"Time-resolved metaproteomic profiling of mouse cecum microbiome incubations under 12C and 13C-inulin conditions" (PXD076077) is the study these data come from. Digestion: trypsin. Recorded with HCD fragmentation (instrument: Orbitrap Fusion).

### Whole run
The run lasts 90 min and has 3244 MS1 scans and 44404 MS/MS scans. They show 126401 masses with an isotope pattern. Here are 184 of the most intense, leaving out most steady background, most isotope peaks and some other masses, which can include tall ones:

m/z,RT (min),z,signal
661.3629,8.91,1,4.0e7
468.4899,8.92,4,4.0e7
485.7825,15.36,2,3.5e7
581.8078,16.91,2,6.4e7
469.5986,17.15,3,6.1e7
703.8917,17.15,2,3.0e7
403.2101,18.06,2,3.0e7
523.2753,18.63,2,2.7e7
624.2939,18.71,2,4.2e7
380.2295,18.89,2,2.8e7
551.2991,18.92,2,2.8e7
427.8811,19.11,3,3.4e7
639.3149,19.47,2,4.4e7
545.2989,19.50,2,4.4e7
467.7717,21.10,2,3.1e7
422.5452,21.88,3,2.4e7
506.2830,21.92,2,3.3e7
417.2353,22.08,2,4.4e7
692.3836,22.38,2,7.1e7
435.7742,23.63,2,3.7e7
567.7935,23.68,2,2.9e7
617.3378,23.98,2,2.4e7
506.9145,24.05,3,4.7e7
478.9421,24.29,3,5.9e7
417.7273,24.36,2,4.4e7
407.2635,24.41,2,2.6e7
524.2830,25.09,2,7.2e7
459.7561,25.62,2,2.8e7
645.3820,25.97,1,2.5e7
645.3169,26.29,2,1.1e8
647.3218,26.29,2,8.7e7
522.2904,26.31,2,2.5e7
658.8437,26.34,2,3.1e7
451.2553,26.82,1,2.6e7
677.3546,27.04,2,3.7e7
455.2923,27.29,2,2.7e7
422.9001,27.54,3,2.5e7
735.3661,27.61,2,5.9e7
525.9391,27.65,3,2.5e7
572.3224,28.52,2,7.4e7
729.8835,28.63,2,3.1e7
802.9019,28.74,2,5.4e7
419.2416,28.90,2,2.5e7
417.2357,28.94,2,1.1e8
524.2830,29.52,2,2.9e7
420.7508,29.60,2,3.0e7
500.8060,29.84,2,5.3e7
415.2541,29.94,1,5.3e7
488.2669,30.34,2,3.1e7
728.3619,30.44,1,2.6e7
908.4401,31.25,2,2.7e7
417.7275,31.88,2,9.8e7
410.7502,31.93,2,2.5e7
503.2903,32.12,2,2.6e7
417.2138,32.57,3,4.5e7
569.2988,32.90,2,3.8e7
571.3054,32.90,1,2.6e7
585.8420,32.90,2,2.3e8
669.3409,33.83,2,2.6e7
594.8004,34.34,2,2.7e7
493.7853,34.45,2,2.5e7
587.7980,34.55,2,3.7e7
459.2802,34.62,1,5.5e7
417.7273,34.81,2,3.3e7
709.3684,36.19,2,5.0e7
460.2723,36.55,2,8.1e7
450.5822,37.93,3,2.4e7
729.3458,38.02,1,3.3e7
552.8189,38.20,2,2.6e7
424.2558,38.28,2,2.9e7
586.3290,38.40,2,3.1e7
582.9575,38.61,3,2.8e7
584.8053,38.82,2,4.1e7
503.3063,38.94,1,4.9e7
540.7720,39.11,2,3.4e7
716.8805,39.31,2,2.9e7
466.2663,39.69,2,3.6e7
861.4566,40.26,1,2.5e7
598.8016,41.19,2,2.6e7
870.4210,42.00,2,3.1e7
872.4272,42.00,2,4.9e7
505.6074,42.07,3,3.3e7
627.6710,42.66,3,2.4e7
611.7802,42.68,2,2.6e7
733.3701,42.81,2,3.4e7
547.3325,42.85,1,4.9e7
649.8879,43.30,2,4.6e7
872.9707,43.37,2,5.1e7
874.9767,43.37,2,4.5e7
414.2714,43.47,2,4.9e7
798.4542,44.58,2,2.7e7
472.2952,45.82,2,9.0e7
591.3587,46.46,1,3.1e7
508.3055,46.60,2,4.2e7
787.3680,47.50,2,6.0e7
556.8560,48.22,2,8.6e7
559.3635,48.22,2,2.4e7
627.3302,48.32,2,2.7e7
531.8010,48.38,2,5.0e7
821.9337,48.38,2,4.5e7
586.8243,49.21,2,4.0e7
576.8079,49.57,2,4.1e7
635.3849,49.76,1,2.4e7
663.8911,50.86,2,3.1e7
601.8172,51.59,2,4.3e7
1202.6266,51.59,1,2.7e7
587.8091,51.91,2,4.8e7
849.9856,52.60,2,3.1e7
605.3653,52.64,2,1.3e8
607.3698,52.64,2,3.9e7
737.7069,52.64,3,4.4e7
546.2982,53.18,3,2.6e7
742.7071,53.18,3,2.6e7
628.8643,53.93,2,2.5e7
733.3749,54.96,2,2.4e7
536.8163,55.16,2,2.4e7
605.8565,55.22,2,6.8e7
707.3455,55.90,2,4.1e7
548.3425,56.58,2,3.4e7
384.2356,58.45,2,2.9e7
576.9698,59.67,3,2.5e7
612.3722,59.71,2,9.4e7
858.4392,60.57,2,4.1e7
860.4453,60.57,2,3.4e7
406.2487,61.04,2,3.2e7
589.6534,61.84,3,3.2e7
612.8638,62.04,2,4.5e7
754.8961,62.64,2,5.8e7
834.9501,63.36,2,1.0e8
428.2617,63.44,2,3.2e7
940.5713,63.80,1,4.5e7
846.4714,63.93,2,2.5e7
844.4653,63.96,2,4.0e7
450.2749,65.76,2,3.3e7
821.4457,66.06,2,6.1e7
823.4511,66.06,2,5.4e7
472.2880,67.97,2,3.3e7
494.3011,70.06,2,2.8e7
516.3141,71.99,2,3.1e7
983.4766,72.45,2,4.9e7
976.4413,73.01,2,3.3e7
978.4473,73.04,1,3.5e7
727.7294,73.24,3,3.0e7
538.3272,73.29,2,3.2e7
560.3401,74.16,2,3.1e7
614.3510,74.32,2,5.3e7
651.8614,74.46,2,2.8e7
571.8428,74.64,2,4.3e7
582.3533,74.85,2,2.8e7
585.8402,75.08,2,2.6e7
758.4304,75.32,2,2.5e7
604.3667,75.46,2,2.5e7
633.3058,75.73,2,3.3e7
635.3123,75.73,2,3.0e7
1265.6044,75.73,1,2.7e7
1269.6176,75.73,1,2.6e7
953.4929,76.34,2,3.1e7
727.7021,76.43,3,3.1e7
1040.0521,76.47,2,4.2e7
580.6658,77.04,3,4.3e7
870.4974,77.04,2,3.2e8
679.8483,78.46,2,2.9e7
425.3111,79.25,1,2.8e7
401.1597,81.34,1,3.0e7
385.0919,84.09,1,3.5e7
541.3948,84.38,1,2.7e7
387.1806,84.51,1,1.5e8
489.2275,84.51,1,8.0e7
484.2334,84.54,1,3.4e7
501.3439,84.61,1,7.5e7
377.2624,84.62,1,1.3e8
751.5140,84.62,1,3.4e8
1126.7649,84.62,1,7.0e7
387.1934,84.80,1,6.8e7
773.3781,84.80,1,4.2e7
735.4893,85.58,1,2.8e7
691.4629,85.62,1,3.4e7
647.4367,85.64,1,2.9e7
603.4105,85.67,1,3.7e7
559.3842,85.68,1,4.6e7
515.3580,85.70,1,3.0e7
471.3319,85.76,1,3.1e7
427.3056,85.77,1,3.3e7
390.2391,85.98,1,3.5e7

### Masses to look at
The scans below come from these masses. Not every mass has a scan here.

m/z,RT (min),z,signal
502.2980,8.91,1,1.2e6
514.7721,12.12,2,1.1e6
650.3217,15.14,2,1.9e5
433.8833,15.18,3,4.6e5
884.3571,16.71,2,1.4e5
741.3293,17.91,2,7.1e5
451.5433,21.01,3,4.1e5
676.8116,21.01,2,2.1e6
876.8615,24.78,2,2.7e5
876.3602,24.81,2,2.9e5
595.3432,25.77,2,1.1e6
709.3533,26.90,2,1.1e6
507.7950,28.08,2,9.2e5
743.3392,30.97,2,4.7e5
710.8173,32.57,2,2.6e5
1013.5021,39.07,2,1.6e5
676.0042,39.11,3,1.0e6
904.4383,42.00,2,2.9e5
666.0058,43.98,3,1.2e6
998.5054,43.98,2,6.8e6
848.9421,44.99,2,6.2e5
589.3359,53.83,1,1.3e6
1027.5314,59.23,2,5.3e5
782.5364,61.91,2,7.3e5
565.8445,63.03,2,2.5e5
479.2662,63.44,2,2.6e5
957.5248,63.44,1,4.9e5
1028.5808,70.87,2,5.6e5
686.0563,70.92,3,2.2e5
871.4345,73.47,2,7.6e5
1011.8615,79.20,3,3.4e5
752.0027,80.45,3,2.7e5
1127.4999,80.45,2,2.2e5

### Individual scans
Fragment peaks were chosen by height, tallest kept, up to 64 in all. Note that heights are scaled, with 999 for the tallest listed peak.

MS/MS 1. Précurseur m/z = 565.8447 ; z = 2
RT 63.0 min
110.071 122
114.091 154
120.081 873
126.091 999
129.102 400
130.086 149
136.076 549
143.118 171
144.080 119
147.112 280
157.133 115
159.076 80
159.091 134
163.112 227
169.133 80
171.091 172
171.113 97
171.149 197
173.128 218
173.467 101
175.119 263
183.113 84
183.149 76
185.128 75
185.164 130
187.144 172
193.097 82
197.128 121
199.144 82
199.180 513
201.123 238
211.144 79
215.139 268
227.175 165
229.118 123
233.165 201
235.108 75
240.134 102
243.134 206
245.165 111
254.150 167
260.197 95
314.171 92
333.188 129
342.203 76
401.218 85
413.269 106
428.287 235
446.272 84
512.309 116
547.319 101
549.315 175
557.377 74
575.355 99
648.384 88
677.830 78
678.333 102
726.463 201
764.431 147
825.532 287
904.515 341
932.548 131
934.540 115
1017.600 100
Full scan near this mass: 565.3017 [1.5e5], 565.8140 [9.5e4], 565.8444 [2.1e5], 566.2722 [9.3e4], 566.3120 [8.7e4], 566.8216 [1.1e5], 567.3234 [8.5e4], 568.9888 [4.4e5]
Identified fragments:
120.081	F immonium
129.102	y1-H2O
130.086	y1-NH3
147.112	y1
199.180	a2
201.123	y2-NH3
227.175	b2
342.203	b3
428.287	y4
575.355	y5
904.515	y8
1017.600	y9
What it could be:
1. ILDTLFPIAK - high, 99%

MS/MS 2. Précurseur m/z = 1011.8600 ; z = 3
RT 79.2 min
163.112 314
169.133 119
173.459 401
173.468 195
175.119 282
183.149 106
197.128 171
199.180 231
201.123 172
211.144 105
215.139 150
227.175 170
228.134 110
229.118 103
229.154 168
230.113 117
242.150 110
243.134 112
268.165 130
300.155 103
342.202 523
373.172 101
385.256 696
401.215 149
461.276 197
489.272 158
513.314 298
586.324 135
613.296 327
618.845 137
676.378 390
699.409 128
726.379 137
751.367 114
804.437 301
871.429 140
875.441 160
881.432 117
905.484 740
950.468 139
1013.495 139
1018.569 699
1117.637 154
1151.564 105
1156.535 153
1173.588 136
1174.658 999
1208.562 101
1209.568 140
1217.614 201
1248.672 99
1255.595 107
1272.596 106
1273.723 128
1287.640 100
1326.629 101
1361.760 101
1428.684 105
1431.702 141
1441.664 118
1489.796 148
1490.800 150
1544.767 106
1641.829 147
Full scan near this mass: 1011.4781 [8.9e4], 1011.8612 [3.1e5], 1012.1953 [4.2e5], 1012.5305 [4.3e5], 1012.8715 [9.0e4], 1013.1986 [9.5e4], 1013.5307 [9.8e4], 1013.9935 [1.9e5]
Identified fragments:
175.119	y1
183.149	internal PL-CO
197.128	internal LT-H2O
199.180	a2
201.123	internal LS
211.144	internal PL
215.139	internal LT
227.175	b2
228.134	internal IN
229.118	internal ID
230.113	internal TQ
342.202	b3
373.172	internal SGID
385.256	y3
461.276	a4
489.272	b4
513.314	y4
586.324	b5
676.378	y5
699.409	b6
804.437	y6
905.484	y7
1018.569	y8
1117.637	y9
1173.588	b10
1174.658	y10
1273.723	y11
1287.640	b11
1431.702	b13
1489.796	y13
1490.800	y13 13C
1544.767	b14
What it could be:
1. IIDFPLSNC(cam)INSGIDTVGVLTQYQPLR - high, 99%

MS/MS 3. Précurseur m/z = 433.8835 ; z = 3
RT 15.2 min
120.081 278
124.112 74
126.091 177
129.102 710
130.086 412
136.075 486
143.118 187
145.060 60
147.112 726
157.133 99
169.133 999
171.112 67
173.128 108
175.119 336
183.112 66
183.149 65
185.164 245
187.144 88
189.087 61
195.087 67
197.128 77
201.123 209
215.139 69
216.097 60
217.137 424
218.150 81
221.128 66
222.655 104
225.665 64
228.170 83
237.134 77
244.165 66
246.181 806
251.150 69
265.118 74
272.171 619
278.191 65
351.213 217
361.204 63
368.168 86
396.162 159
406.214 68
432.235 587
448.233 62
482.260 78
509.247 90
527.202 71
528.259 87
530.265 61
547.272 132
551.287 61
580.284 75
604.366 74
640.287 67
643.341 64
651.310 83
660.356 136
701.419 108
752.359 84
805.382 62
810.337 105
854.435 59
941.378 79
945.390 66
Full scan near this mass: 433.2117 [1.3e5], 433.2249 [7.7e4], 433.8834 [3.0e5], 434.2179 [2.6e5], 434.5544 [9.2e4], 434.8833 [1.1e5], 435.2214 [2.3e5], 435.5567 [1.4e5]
Identified fragments:
129.102	y1-H2O
130.086	y1-NH3
147.112	y1
217.137	a2
228.170	y2-H2O
246.181	y2
361.204	y3
396.162	internal SNGH
528.259	y10++
547.272	y5
640.287	b6
660.356	y6
854.435	y8
What it could be:
1. LMSNGHIADDVK - high, 99%

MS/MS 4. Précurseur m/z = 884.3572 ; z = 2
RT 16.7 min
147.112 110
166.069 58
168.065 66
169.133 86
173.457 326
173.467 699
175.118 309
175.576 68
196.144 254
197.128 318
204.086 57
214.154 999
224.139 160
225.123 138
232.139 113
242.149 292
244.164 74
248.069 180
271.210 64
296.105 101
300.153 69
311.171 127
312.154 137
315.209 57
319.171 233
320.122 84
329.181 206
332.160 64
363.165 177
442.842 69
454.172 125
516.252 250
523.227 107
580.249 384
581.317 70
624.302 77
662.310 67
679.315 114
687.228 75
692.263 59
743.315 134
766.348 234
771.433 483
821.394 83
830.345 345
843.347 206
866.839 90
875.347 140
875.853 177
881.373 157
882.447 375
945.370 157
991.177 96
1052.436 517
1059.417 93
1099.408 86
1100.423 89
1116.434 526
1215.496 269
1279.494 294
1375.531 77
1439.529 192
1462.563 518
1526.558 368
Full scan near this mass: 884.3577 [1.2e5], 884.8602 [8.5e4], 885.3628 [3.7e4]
Identified fragments:
175.118	y1
214.154	a2
224.139	b2-H2O
225.123	b2-NH3
232.139	y2
242.149	b2
248.069	internal SC(cam)
311.171	b3-H2O
312.154	b3-NH3
319.171	y3
329.181	b3
516.252	y6-CH4SO
523.227	y5
580.249	y6
679.315	y7-CH4SO
692.263	b6-NH3
743.315	y7
766.348	y8-CH4SO
830.345	y8
875.347	prec-H2O++
875.853	prec-H2O++ 13C
881.373	y9-CH4SO
945.370	y9
1052.436	y11-CH4SO
1059.417	y10
1099.408	y11-NH3
1116.434	y11
1215.496	y12-CH4SO
1279.494	y12
1375.531	y13-CH4SO
1439.529	y13
1462.563	y14-CH4SO
1526.558	y14
What it could be:
1. QISC(cam)YGNDSYGGM(ox)SGR - high, 99%

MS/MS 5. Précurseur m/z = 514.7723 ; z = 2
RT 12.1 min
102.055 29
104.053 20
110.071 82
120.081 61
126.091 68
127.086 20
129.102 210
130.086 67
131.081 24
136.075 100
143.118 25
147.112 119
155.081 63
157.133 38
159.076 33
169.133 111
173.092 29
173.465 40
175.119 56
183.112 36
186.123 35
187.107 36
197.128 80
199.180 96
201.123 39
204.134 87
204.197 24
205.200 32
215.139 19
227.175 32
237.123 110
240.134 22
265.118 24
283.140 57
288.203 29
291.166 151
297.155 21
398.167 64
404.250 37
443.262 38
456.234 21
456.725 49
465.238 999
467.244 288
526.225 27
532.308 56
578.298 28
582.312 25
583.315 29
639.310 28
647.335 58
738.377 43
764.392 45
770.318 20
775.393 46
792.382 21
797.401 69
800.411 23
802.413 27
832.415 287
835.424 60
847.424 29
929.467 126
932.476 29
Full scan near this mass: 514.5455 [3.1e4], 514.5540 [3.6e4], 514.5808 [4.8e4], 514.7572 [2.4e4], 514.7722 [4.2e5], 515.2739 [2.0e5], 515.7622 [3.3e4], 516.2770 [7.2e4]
Identified fragments:
127.086	internal PG-CO
129.102	y1-H2O
130.086	y1-NH3
147.112	y1
155.081	internal PG
169.133	a2
183.112	internal IS-H2O
186.123	y2-H2O
187.107	y2-NH3
197.128	b2
201.123	internal IS
204.134	y2
283.140	internal PGQ
291.166	y3
398.167	internal PGQD
404.250	y4
456.234	y9-H2O++
456.725	y9-NH3++
465.238	y9++
526.225	internal PGQDQ
532.308	y5
639.310	internal PGQDQI
647.335	y6
738.377	b7
775.393	y7
832.415	y8
929.467	y9
What it could be:
1. VPGQDQISGK - high, 99%

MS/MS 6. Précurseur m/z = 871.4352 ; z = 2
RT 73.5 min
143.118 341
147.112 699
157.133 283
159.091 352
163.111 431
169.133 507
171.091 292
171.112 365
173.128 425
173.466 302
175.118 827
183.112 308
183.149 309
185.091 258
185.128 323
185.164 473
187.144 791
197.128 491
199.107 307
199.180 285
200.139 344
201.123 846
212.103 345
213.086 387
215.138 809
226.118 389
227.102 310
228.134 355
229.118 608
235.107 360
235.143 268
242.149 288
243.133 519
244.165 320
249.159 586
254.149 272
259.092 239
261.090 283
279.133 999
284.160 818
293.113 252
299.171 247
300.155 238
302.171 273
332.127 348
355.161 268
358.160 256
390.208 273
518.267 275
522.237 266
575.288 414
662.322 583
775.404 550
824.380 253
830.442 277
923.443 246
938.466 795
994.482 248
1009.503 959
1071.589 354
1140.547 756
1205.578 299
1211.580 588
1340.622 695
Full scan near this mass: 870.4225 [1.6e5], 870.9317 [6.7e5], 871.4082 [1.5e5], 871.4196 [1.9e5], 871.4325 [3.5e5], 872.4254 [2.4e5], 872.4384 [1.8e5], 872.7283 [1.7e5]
Identified fragments: no ion series assigned
What it could be: unassigned

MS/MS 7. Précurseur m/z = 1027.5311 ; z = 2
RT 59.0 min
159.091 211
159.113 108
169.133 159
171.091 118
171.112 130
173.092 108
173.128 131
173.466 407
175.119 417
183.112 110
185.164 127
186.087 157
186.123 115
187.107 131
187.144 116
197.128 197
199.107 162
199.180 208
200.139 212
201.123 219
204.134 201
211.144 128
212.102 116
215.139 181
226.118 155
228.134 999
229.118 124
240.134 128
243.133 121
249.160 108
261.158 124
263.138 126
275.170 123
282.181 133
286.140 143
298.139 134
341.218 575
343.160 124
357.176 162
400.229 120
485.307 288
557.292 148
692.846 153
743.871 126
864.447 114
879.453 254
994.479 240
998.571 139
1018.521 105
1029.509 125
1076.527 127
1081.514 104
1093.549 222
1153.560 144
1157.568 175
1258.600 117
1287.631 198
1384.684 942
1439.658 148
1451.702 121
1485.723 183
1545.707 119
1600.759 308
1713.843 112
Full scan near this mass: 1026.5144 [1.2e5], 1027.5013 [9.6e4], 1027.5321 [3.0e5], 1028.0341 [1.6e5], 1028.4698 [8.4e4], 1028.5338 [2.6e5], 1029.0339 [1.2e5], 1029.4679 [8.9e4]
Identified fragments:
171.112	internal TP-CO
173.128	internal TV-CO
175.119	y1
183.112	internal TV-H2O
199.107	internal TP
200.139	a2
201.123	internal TV
228.134	b2
229.118	internal ID
341.218	b3
692.846	y12++
879.453	y7
994.479	y8
1018.521	prec-H2O++
1076.527	y9-NH3
1093.549	y9
1287.631	y11
1384.684	y12
1485.723	y13
1600.759	y14
1713.843	y15
What it could be:
1. INIIDTPGHVDFTVEVER - medium, 75%
2. INLIDTPGHVDFTVEVER - very low, 25%

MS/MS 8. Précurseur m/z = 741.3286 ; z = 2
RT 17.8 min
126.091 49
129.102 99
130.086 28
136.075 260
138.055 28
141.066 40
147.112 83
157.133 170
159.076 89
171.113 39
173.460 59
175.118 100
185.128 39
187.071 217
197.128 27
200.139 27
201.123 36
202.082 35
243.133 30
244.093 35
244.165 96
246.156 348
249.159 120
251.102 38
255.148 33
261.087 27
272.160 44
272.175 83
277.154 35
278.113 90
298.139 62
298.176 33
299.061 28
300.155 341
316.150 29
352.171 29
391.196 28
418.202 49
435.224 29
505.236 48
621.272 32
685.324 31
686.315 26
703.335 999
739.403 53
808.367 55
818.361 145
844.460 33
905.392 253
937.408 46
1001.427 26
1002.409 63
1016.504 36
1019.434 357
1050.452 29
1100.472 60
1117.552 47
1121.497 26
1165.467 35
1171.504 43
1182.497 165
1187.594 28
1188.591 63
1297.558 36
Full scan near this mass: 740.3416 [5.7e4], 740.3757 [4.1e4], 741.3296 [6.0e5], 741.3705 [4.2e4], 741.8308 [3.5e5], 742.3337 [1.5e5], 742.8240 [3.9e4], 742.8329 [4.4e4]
Identified fragments:
136.075	Y immonium
159.076	a2
175.118	y1
187.071	b2
202.082	internal NS
243.133	internal EL
244.093	internal GDA
246.156	y2
249.159	internal LY-CO
272.160	a3
277.154	internal LY
278.113	internal YN
300.155	b3
352.171	y7++
391.196	internal LYN
418.202	y4
505.236	y5
685.324	y7-H2O
686.315	y7-NH3
703.335	y7
818.361	y8
905.392	y9
1001.427	y10-H2O
1002.409	y10-NH3
1019.434	y10
1165.467	y11-NH3
1182.497	y11
What it could be:
1. GELYNSDPTSGDAR - high, 99%

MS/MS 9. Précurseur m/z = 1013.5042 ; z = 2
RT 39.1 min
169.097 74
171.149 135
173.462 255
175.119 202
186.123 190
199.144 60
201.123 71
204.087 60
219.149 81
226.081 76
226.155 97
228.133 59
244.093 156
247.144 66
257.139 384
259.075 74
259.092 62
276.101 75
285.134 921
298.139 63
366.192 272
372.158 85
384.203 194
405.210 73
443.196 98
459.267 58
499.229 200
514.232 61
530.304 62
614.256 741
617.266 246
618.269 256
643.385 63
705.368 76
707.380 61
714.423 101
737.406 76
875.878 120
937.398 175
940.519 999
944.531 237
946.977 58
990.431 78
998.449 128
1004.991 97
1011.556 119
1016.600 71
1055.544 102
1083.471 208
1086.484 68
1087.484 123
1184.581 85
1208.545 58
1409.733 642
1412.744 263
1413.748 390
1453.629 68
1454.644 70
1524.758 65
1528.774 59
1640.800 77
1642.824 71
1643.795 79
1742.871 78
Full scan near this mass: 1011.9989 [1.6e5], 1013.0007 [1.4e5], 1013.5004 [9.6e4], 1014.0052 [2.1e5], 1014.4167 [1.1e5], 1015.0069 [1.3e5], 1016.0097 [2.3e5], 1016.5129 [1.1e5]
Identified fragments:
175.119	y1
219.149	internal FV-CO
226.155	internal PK
228.133	internal NL
247.144	internal FV
257.139	a2
285.134	b2
298.139	internal PEA
366.192	b3-H2O
384.203	b3
459.267	y4
499.229	b4
530.304	y5
614.256	b5
643.385	y6
705.368	y13++
714.423	y7
940.519	y9
1055.544	y10
1083.471	b9
1184.581	y11
1409.733	y13
1524.758	y14
What it could be:
1. HFVDDPKEDPEALAGNLR at M+3 - high, 99%

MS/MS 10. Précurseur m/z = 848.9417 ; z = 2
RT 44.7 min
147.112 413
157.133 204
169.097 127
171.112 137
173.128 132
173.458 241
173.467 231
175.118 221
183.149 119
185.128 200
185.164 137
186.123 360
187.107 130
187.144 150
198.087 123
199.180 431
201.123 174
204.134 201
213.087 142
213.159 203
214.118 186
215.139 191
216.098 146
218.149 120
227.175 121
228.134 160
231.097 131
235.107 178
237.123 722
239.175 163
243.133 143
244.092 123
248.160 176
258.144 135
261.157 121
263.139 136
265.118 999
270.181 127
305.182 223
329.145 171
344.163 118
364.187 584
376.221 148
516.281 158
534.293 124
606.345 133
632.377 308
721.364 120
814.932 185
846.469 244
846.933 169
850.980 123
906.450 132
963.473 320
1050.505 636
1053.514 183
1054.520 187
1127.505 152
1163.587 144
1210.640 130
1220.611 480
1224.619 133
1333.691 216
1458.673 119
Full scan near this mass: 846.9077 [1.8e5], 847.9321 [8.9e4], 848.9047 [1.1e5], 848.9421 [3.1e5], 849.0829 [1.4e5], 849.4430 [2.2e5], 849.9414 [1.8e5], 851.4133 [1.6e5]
Identified fragments:
147.112	y1
171.112	internal LG
173.128	internal IS-CO
185.164	internal VL-CO
186.123	y2-H2O
187.107	y2-NH3
187.144	internal TL-CO
201.123	internal IS
204.134	y2
213.159	internal VL
215.139	internal TL
216.098	internal QD-CO
237.123	a2
244.092	internal QD
258.144	internal GIS
263.139	internal YV
265.118	b2
270.181	internal VLG
305.182	y3
364.187	b3
376.221	internal YVL
516.281	b5-H2O
534.293	b5
606.345	y6
906.450	y9
963.473	y10
1050.505	y11
1163.587	y12
1220.611	y13
1333.691	y14
What it could be:
1. TYVLGISGGQDSTLTGK - high, 99%

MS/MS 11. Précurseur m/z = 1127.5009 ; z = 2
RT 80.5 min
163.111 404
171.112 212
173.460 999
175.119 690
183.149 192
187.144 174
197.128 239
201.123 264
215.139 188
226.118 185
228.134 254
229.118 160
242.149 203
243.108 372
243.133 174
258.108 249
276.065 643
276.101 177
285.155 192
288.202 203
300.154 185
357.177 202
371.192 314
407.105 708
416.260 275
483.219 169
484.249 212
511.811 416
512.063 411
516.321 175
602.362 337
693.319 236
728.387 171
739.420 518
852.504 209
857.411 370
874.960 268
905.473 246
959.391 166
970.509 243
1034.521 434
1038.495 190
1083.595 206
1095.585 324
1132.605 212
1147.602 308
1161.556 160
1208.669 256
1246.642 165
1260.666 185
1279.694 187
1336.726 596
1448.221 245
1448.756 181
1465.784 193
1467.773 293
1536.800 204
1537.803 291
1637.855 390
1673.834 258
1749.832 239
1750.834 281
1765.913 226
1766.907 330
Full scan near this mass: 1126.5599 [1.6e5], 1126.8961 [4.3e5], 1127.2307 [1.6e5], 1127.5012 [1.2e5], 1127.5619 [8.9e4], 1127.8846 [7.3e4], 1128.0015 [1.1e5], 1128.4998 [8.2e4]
Identified fragments:
175.119	y1
276.065	b2
288.202	y2
407.105	b3
693.319	y5
728.387	y6-CH4SO
905.473	y7
1034.521	y8
1083.595	y9-CH4SO
1147.602	y9
What it could be:
1. C(cam)DMVDDEELLELVEM(ox)EIR - high, 99%

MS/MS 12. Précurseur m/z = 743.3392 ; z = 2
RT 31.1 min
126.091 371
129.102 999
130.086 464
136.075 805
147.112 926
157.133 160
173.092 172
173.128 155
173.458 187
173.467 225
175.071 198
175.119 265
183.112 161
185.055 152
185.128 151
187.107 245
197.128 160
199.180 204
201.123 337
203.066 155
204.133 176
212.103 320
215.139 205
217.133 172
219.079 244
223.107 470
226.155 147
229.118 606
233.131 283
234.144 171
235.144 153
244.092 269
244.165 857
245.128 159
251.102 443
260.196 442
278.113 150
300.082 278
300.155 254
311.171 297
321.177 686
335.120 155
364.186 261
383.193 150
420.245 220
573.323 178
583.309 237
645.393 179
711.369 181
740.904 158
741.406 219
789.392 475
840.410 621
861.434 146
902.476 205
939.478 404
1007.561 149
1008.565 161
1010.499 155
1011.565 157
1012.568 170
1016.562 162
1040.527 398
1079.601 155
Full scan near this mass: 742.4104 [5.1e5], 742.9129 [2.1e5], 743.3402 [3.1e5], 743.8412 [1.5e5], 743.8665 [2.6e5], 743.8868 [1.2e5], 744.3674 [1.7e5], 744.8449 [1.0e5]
Identified fragments:
129.102	y1-H2O
130.086	y1-NH3
136.075	Y immonium
147.112	y1
175.071	a2
185.055	b2-H2O
203.066	b2
234.144	y2
300.082	b3-H2O
321.177	y3
420.245	y4
583.309	y5
711.369	y6
840.410	y7
939.478	y8
1040.527	y9
What it could be:
1. DSDQTVEQYVSSK - high, 99%

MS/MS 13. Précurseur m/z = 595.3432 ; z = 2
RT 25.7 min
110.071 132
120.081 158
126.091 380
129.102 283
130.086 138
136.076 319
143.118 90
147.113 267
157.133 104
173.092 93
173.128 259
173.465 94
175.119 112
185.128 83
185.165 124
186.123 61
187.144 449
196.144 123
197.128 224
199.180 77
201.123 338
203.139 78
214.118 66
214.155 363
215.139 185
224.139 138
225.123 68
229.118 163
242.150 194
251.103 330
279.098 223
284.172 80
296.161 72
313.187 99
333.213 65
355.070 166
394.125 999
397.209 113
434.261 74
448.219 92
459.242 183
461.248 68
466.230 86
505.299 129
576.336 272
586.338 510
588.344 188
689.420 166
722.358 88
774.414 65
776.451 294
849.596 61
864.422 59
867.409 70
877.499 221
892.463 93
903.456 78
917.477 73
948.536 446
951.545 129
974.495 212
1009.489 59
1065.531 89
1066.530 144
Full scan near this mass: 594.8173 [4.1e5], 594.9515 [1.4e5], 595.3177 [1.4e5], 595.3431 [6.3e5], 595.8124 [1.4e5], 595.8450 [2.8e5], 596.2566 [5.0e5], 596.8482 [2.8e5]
Identified fragments:
129.102	y1-H2O
130.086	y1-NH3
147.113	y1
214.155	a2
224.139	b2-H2O
225.123	b2-NH3
242.150	b2
296.161	b3-NH3
313.187	b3
333.213	y3
397.209	b4-NH3
434.261	y4
505.299	y5
576.336	y6
586.338	prec-H2O++
689.420	y7
776.451	y8
877.499	y9
948.536	y10
What it could be:
1. QLATSLAATSVK - high, 99%

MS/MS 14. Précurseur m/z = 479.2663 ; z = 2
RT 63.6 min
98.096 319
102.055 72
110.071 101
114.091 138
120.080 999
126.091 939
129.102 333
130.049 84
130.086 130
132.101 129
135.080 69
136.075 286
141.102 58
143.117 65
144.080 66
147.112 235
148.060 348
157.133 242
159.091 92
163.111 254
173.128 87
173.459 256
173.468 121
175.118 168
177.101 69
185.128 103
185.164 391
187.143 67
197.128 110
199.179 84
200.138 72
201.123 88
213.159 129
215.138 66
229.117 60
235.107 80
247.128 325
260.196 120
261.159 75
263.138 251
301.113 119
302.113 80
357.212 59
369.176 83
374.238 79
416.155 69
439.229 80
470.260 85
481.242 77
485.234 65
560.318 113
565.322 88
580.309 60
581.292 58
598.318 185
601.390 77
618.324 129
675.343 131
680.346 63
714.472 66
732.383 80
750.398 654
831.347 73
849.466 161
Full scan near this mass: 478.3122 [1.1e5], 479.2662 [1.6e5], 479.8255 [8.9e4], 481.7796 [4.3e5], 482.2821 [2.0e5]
Identified fragments:
102.055	E immonium
130.049	y1-H2O
148.060	y1
229.117	y2-H2O
247.128	y2
301.113	b3
470.260	prec-H2O++
580.309	b6-H2O
581.292	b6-NH3
598.318	b6
What it could be:
1. QGDILAIVE - fairly high, 90%

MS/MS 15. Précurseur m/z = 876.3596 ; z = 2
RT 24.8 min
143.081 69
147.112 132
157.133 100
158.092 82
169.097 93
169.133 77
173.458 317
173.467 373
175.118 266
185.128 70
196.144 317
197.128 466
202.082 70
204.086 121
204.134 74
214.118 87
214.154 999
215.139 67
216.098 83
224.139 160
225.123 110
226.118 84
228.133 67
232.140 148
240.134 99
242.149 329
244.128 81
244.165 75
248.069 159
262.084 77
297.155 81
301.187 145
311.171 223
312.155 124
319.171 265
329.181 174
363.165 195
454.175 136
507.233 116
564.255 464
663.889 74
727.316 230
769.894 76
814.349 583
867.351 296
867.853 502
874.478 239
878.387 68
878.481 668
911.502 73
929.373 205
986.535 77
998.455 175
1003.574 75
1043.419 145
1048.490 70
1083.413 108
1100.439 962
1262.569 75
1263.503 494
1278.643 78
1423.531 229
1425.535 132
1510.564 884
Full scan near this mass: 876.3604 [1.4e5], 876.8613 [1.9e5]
Against scan 4, this peptide measures about 16.00 Da lighter. Recurring here: that scan's b2, b3, y1, y2 and y3. Moved by the same mass: that scan's y5 to 507.233, y6 to 564.255, y7 to 727.316, y8 to 814.349, y9 to 929.373.
Identified fragments:
158.092	y1-NH3
175.118	y1
214.154	a2
224.139	b2-H2O
225.123	b2-NH3
232.140	y2
242.149	b2
248.069	internal SC(cam)
301.187	a3
311.171	b3-H2O
312.155	b3-NH3
319.171	y3
329.181	b3
507.233	y5
564.255	y6
727.316	y7
814.349	y8
867.351	prec-H2O++
867.853	prec-H2O++ 13C
929.373	y9
1043.419	y10
1083.413	y11-NH3
1100.439	y11
1263.503	y12
1423.531	y13
1510.564	y14
What it could be:
1. QISC(cam)YGNDSYGGMSGR - high, 99%

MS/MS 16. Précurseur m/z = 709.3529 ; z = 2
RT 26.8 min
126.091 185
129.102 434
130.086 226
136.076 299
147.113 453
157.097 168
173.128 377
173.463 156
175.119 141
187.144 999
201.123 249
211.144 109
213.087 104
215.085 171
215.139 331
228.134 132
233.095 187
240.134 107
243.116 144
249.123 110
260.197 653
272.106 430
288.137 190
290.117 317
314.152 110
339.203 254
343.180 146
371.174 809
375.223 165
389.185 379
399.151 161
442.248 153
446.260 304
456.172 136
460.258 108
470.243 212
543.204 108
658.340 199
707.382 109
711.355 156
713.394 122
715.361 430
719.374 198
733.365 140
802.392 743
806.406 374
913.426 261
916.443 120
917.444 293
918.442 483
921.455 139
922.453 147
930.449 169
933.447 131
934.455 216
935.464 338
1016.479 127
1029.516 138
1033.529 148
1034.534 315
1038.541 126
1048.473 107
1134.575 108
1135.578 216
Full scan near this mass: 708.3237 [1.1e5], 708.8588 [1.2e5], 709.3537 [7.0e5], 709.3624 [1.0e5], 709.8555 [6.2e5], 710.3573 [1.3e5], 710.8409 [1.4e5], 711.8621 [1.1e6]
Identified fragments:
129.102	a2
130.086	y1-NH3
147.113	y1
157.097	b2
260.197	y2
272.106	internal GMT-H2O
288.137	b3
290.117	internal GMT
371.174	b4-H2O
375.223	y3
389.185	b4
399.151	internal PDAD
446.260	y4
470.243	b5-H2O
658.340	y6
715.361	y7
802.392	y8
913.426	y9-NH3
930.449	y9
1029.516	y10
What it could be:
1. VGMTVQSGPDADIK - high, 99%

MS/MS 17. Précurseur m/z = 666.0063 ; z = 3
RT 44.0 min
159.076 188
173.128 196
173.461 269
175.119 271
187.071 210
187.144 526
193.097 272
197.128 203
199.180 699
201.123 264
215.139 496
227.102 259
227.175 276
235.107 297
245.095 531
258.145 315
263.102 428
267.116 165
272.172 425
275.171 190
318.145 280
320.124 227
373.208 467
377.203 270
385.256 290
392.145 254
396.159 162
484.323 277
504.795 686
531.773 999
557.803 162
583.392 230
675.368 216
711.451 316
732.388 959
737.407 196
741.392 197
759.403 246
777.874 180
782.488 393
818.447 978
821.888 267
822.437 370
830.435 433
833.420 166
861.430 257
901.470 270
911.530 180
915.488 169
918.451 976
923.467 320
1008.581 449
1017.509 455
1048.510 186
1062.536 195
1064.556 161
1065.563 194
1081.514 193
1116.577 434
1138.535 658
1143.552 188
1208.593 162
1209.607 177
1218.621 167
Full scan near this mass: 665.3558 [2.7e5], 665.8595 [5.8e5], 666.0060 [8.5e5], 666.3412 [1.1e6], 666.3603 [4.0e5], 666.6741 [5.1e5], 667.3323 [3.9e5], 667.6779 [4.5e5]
Identified fragments:
199.180	a2
227.175	b2
258.145	y2-H2O
318.145	internal PGY
377.203	y3
675.368	y6
732.388	y7
741.392	b8-H2O
759.403	b8
777.874	y15++
861.430	y8
915.488	b10
918.451	y9
1081.514	y10
1138.535	y11
What it could be:
1. LIGSAPGYVGYGEGGQLTEK - high, 99%

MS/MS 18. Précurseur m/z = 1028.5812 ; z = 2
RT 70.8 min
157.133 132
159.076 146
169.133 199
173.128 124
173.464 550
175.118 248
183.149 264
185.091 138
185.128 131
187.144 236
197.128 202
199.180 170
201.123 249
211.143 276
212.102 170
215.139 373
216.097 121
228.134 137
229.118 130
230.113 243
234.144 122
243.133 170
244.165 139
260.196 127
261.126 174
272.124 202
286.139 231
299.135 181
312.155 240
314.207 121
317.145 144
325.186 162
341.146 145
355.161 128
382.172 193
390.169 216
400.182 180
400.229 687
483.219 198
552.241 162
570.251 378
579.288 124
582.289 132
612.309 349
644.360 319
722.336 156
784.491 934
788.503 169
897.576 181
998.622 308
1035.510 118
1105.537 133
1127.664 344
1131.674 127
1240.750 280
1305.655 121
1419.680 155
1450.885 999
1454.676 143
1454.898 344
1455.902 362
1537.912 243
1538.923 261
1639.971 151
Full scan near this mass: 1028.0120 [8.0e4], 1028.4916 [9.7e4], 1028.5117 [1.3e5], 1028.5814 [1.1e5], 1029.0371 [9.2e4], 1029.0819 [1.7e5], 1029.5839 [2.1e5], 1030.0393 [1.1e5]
Identified fragments:
159.076	b2
212.102	b3-H2O
216.097	internal GAS
230.113	b3
260.196	y2
286.139	internal TSP
299.135	b4-H2O
314.207	internal TVI
317.145	b4
325.186	internal PIN
400.182	b5-H2O
784.491	y7
897.576	y8
998.622	y9
1127.664	y10
1240.750	y11
1450.885	y13
1537.912	y14
1538.923	y14 13C
What it could be:
1. TGASTTSPIIETLPINTVIK - high, 99%

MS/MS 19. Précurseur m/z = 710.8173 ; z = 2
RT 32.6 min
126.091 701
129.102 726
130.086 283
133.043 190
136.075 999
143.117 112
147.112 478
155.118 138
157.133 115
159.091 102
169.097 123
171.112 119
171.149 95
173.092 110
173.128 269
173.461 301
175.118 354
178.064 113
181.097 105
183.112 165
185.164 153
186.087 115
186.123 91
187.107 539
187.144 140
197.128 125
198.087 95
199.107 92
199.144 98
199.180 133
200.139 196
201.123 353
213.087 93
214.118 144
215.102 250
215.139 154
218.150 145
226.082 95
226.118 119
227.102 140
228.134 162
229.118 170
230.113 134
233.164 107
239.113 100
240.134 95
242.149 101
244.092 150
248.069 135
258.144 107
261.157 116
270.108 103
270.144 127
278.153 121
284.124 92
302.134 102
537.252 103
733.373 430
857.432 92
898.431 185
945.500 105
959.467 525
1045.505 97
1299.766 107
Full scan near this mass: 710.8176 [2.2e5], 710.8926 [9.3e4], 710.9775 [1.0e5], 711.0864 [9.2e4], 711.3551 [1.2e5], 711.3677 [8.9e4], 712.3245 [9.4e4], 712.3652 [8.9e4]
Identified fragments:
129.102	y1-H2O
130.086	y1-NH3
133.043	C(cam) immonium
147.112	y1
187.107	a2
215.102	b2
278.153	y2
284.124	b3-H2O
302.134	b3
537.252	y4
733.373	y6
959.467	y8
What it could be:
1. DVSC(cam)PEPVC(cam)VMK - high, 99%

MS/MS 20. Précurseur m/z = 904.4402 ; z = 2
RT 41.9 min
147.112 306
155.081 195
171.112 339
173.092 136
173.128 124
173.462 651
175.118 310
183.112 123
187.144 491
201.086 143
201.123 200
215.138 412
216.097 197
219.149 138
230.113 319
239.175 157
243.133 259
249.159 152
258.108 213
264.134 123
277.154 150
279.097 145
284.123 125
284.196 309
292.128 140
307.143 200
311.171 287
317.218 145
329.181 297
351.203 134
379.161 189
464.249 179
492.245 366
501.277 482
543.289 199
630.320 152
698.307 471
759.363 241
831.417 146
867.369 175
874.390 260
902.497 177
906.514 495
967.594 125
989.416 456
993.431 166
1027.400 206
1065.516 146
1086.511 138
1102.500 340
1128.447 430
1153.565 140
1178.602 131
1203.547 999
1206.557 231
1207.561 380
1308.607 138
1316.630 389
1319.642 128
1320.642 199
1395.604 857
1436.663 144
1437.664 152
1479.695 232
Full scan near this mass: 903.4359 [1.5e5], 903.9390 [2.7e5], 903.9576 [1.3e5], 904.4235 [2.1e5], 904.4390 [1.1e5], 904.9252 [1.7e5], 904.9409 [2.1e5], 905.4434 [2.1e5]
Identified fragments:
173.128	a2
175.118	y1
183.112	b2-H2O
201.123	b2
311.171	b3-H2O
329.181	b3
379.161	internal SQY
464.249	a4
492.245	b4
501.277	y4
630.320	y5
759.363	y6
874.390	y7
989.416	y8
1102.500	y9
1203.547	y10
1316.630	y11
1479.695	y12
What it could be:
1. LSQYITLDDEEPTQR - high, 99%

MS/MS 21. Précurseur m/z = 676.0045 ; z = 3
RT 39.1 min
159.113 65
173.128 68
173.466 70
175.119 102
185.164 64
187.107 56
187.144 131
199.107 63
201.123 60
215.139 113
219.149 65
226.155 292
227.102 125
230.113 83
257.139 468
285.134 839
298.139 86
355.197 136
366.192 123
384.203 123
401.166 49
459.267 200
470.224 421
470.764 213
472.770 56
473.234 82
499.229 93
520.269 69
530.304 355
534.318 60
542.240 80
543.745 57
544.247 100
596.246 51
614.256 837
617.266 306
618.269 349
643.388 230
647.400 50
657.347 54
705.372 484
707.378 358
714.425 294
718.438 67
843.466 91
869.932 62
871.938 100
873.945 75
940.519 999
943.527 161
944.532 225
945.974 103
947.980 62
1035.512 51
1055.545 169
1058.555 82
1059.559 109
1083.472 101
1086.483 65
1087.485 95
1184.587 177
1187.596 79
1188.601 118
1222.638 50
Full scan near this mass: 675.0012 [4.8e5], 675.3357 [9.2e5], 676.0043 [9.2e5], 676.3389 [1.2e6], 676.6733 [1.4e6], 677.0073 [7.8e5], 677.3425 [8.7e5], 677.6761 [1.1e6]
Identified fragments:
175.119	y1
199.107	internal PE-CO
226.155	internal PK
227.102	internal PE
257.139	a2
285.134	b2
298.139	internal PEA
355.197	internal PKE
366.192	b3-H2O
384.203	b3
459.267	y4
470.224	internal DPKE
470.764	y9++
499.229	b4
530.304	y5
542.240	b9++
596.246	b5-H2O
614.256	b5
643.388	y6
705.372	y13++
714.425	y7
843.466	y8
869.932	y16++
940.519	y9
1055.545	y10
1083.472	b9
1184.587	y11
What it could be:
1. HFVDDPKEDPEALAGNLR at M+3 - high, 99%

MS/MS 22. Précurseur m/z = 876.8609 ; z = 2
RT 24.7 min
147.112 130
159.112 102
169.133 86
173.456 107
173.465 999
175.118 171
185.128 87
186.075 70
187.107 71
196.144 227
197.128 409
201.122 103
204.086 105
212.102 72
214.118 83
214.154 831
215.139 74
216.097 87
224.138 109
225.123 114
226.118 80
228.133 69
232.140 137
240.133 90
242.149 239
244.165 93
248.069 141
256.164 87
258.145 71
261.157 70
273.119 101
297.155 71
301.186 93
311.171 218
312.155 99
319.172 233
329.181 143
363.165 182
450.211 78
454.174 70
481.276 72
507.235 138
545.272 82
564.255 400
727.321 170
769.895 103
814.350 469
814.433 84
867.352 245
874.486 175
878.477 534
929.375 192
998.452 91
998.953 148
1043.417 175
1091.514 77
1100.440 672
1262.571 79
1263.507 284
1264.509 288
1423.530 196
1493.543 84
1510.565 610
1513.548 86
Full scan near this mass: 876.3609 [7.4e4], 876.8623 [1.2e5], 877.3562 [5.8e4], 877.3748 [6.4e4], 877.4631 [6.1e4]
Identified fragments:
175.118	y1
201.122	internal IS
214.154	a2
224.138	b2-H2O
225.123	b2-NH3
232.140	y2
242.149	b2
248.069	internal SC(cam)
301.186	a3
311.171	b3-H2O
312.155	b3-NH3
319.172	y3
329.181	b3
450.211	y4
507.235	y5
564.255	y6
727.321	y7
814.350	y8
867.352	prec-H2O++
929.375	y9
1043.417	y10
1100.440	y11
1263.507	y12
1264.509	y12 13C
1423.530	y13
1493.543	y14-NH3
1510.565	y14
What it could be:
1. QISC(cam)YGNDSYGGMSGR at M+1 - high, 99%

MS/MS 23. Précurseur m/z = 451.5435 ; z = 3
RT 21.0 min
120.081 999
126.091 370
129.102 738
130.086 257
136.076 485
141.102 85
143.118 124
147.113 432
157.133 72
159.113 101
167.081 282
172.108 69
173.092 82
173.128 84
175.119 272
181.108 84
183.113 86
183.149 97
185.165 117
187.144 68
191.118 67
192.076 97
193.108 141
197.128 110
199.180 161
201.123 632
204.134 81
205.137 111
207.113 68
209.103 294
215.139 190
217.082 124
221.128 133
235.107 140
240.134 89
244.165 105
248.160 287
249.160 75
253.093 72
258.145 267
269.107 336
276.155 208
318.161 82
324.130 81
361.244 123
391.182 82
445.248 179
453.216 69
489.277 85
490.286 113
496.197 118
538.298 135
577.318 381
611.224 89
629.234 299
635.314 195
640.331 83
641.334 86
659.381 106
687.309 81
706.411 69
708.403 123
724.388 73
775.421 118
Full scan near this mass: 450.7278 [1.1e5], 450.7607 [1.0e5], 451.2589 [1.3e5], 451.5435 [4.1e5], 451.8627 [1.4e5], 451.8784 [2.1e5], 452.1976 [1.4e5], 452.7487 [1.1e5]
Identified fragments:
120.081	F immonium
129.102	y1-H2O
130.086	y1-NH3
147.113	y1
248.160	y2
269.107	b2
361.244	y3
490.286	y4
496.197	b5-H2O
577.318	y5
611.224	b6-H2O
629.234	b6
724.388	y6
What it could be:
1. HMTGSDFSEITK - high, 99%

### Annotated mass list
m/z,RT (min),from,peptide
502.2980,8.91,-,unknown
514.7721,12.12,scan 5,VPGQDQISGK
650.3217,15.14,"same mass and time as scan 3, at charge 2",LMSNGHIADDVK
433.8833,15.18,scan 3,LMSNGHIADDVK
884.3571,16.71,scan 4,QISC(cam)YGNDSYGGM(ox)SGR
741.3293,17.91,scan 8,GELYNSDPTSGDAR
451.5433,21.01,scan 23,HMTGSDFSEITK
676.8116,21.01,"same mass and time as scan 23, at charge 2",HMTGSDFSEITK
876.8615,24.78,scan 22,QISC(cam)YGNDSYGGMSGR at M+1
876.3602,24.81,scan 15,QISC(cam)YGNDSYGGMSGR
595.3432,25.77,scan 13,QLATSLAATSVK
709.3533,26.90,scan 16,VGMTVQSGPDADIK
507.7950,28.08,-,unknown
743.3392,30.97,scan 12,DSDQTVEQYVSSK
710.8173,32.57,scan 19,DVSC(cam)PEPVC(cam)VMK
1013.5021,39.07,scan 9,HFVDDPKEDPEALAGNLR at M+3
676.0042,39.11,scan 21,HFVDDPKEDPEALAGNLR at M+3
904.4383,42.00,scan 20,LSQYITLDDEEPTQR
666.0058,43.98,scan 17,LIGSAPGYVGYGEGGQLTEK
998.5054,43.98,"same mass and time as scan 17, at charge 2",LIGSAPGYVGYGEGGQLTEK
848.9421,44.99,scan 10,TYVLGISGGQDSTLTGK
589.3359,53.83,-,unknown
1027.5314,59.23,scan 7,INIIDTPGHVDFTVEVER (I or L uncertain)
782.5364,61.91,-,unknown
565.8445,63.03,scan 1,ILDTLFPIAK
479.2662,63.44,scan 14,QGDILAIVE
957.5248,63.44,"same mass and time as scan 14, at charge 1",QGDILAIVE
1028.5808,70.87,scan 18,TGASTTSPIIETLPINTVIK
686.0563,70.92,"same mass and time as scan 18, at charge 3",TGASTTSPIIETLPINTVIK
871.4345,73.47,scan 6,unknown
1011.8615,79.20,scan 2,IIDFPLSNC(cam)INSGIDTVGVLTQYQPLR
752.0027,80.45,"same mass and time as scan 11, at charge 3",C(cam)DMVDDEELLELVEM(ox)EIR
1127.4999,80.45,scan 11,C(cam)DMVDDEELLELVEM(ox)EIR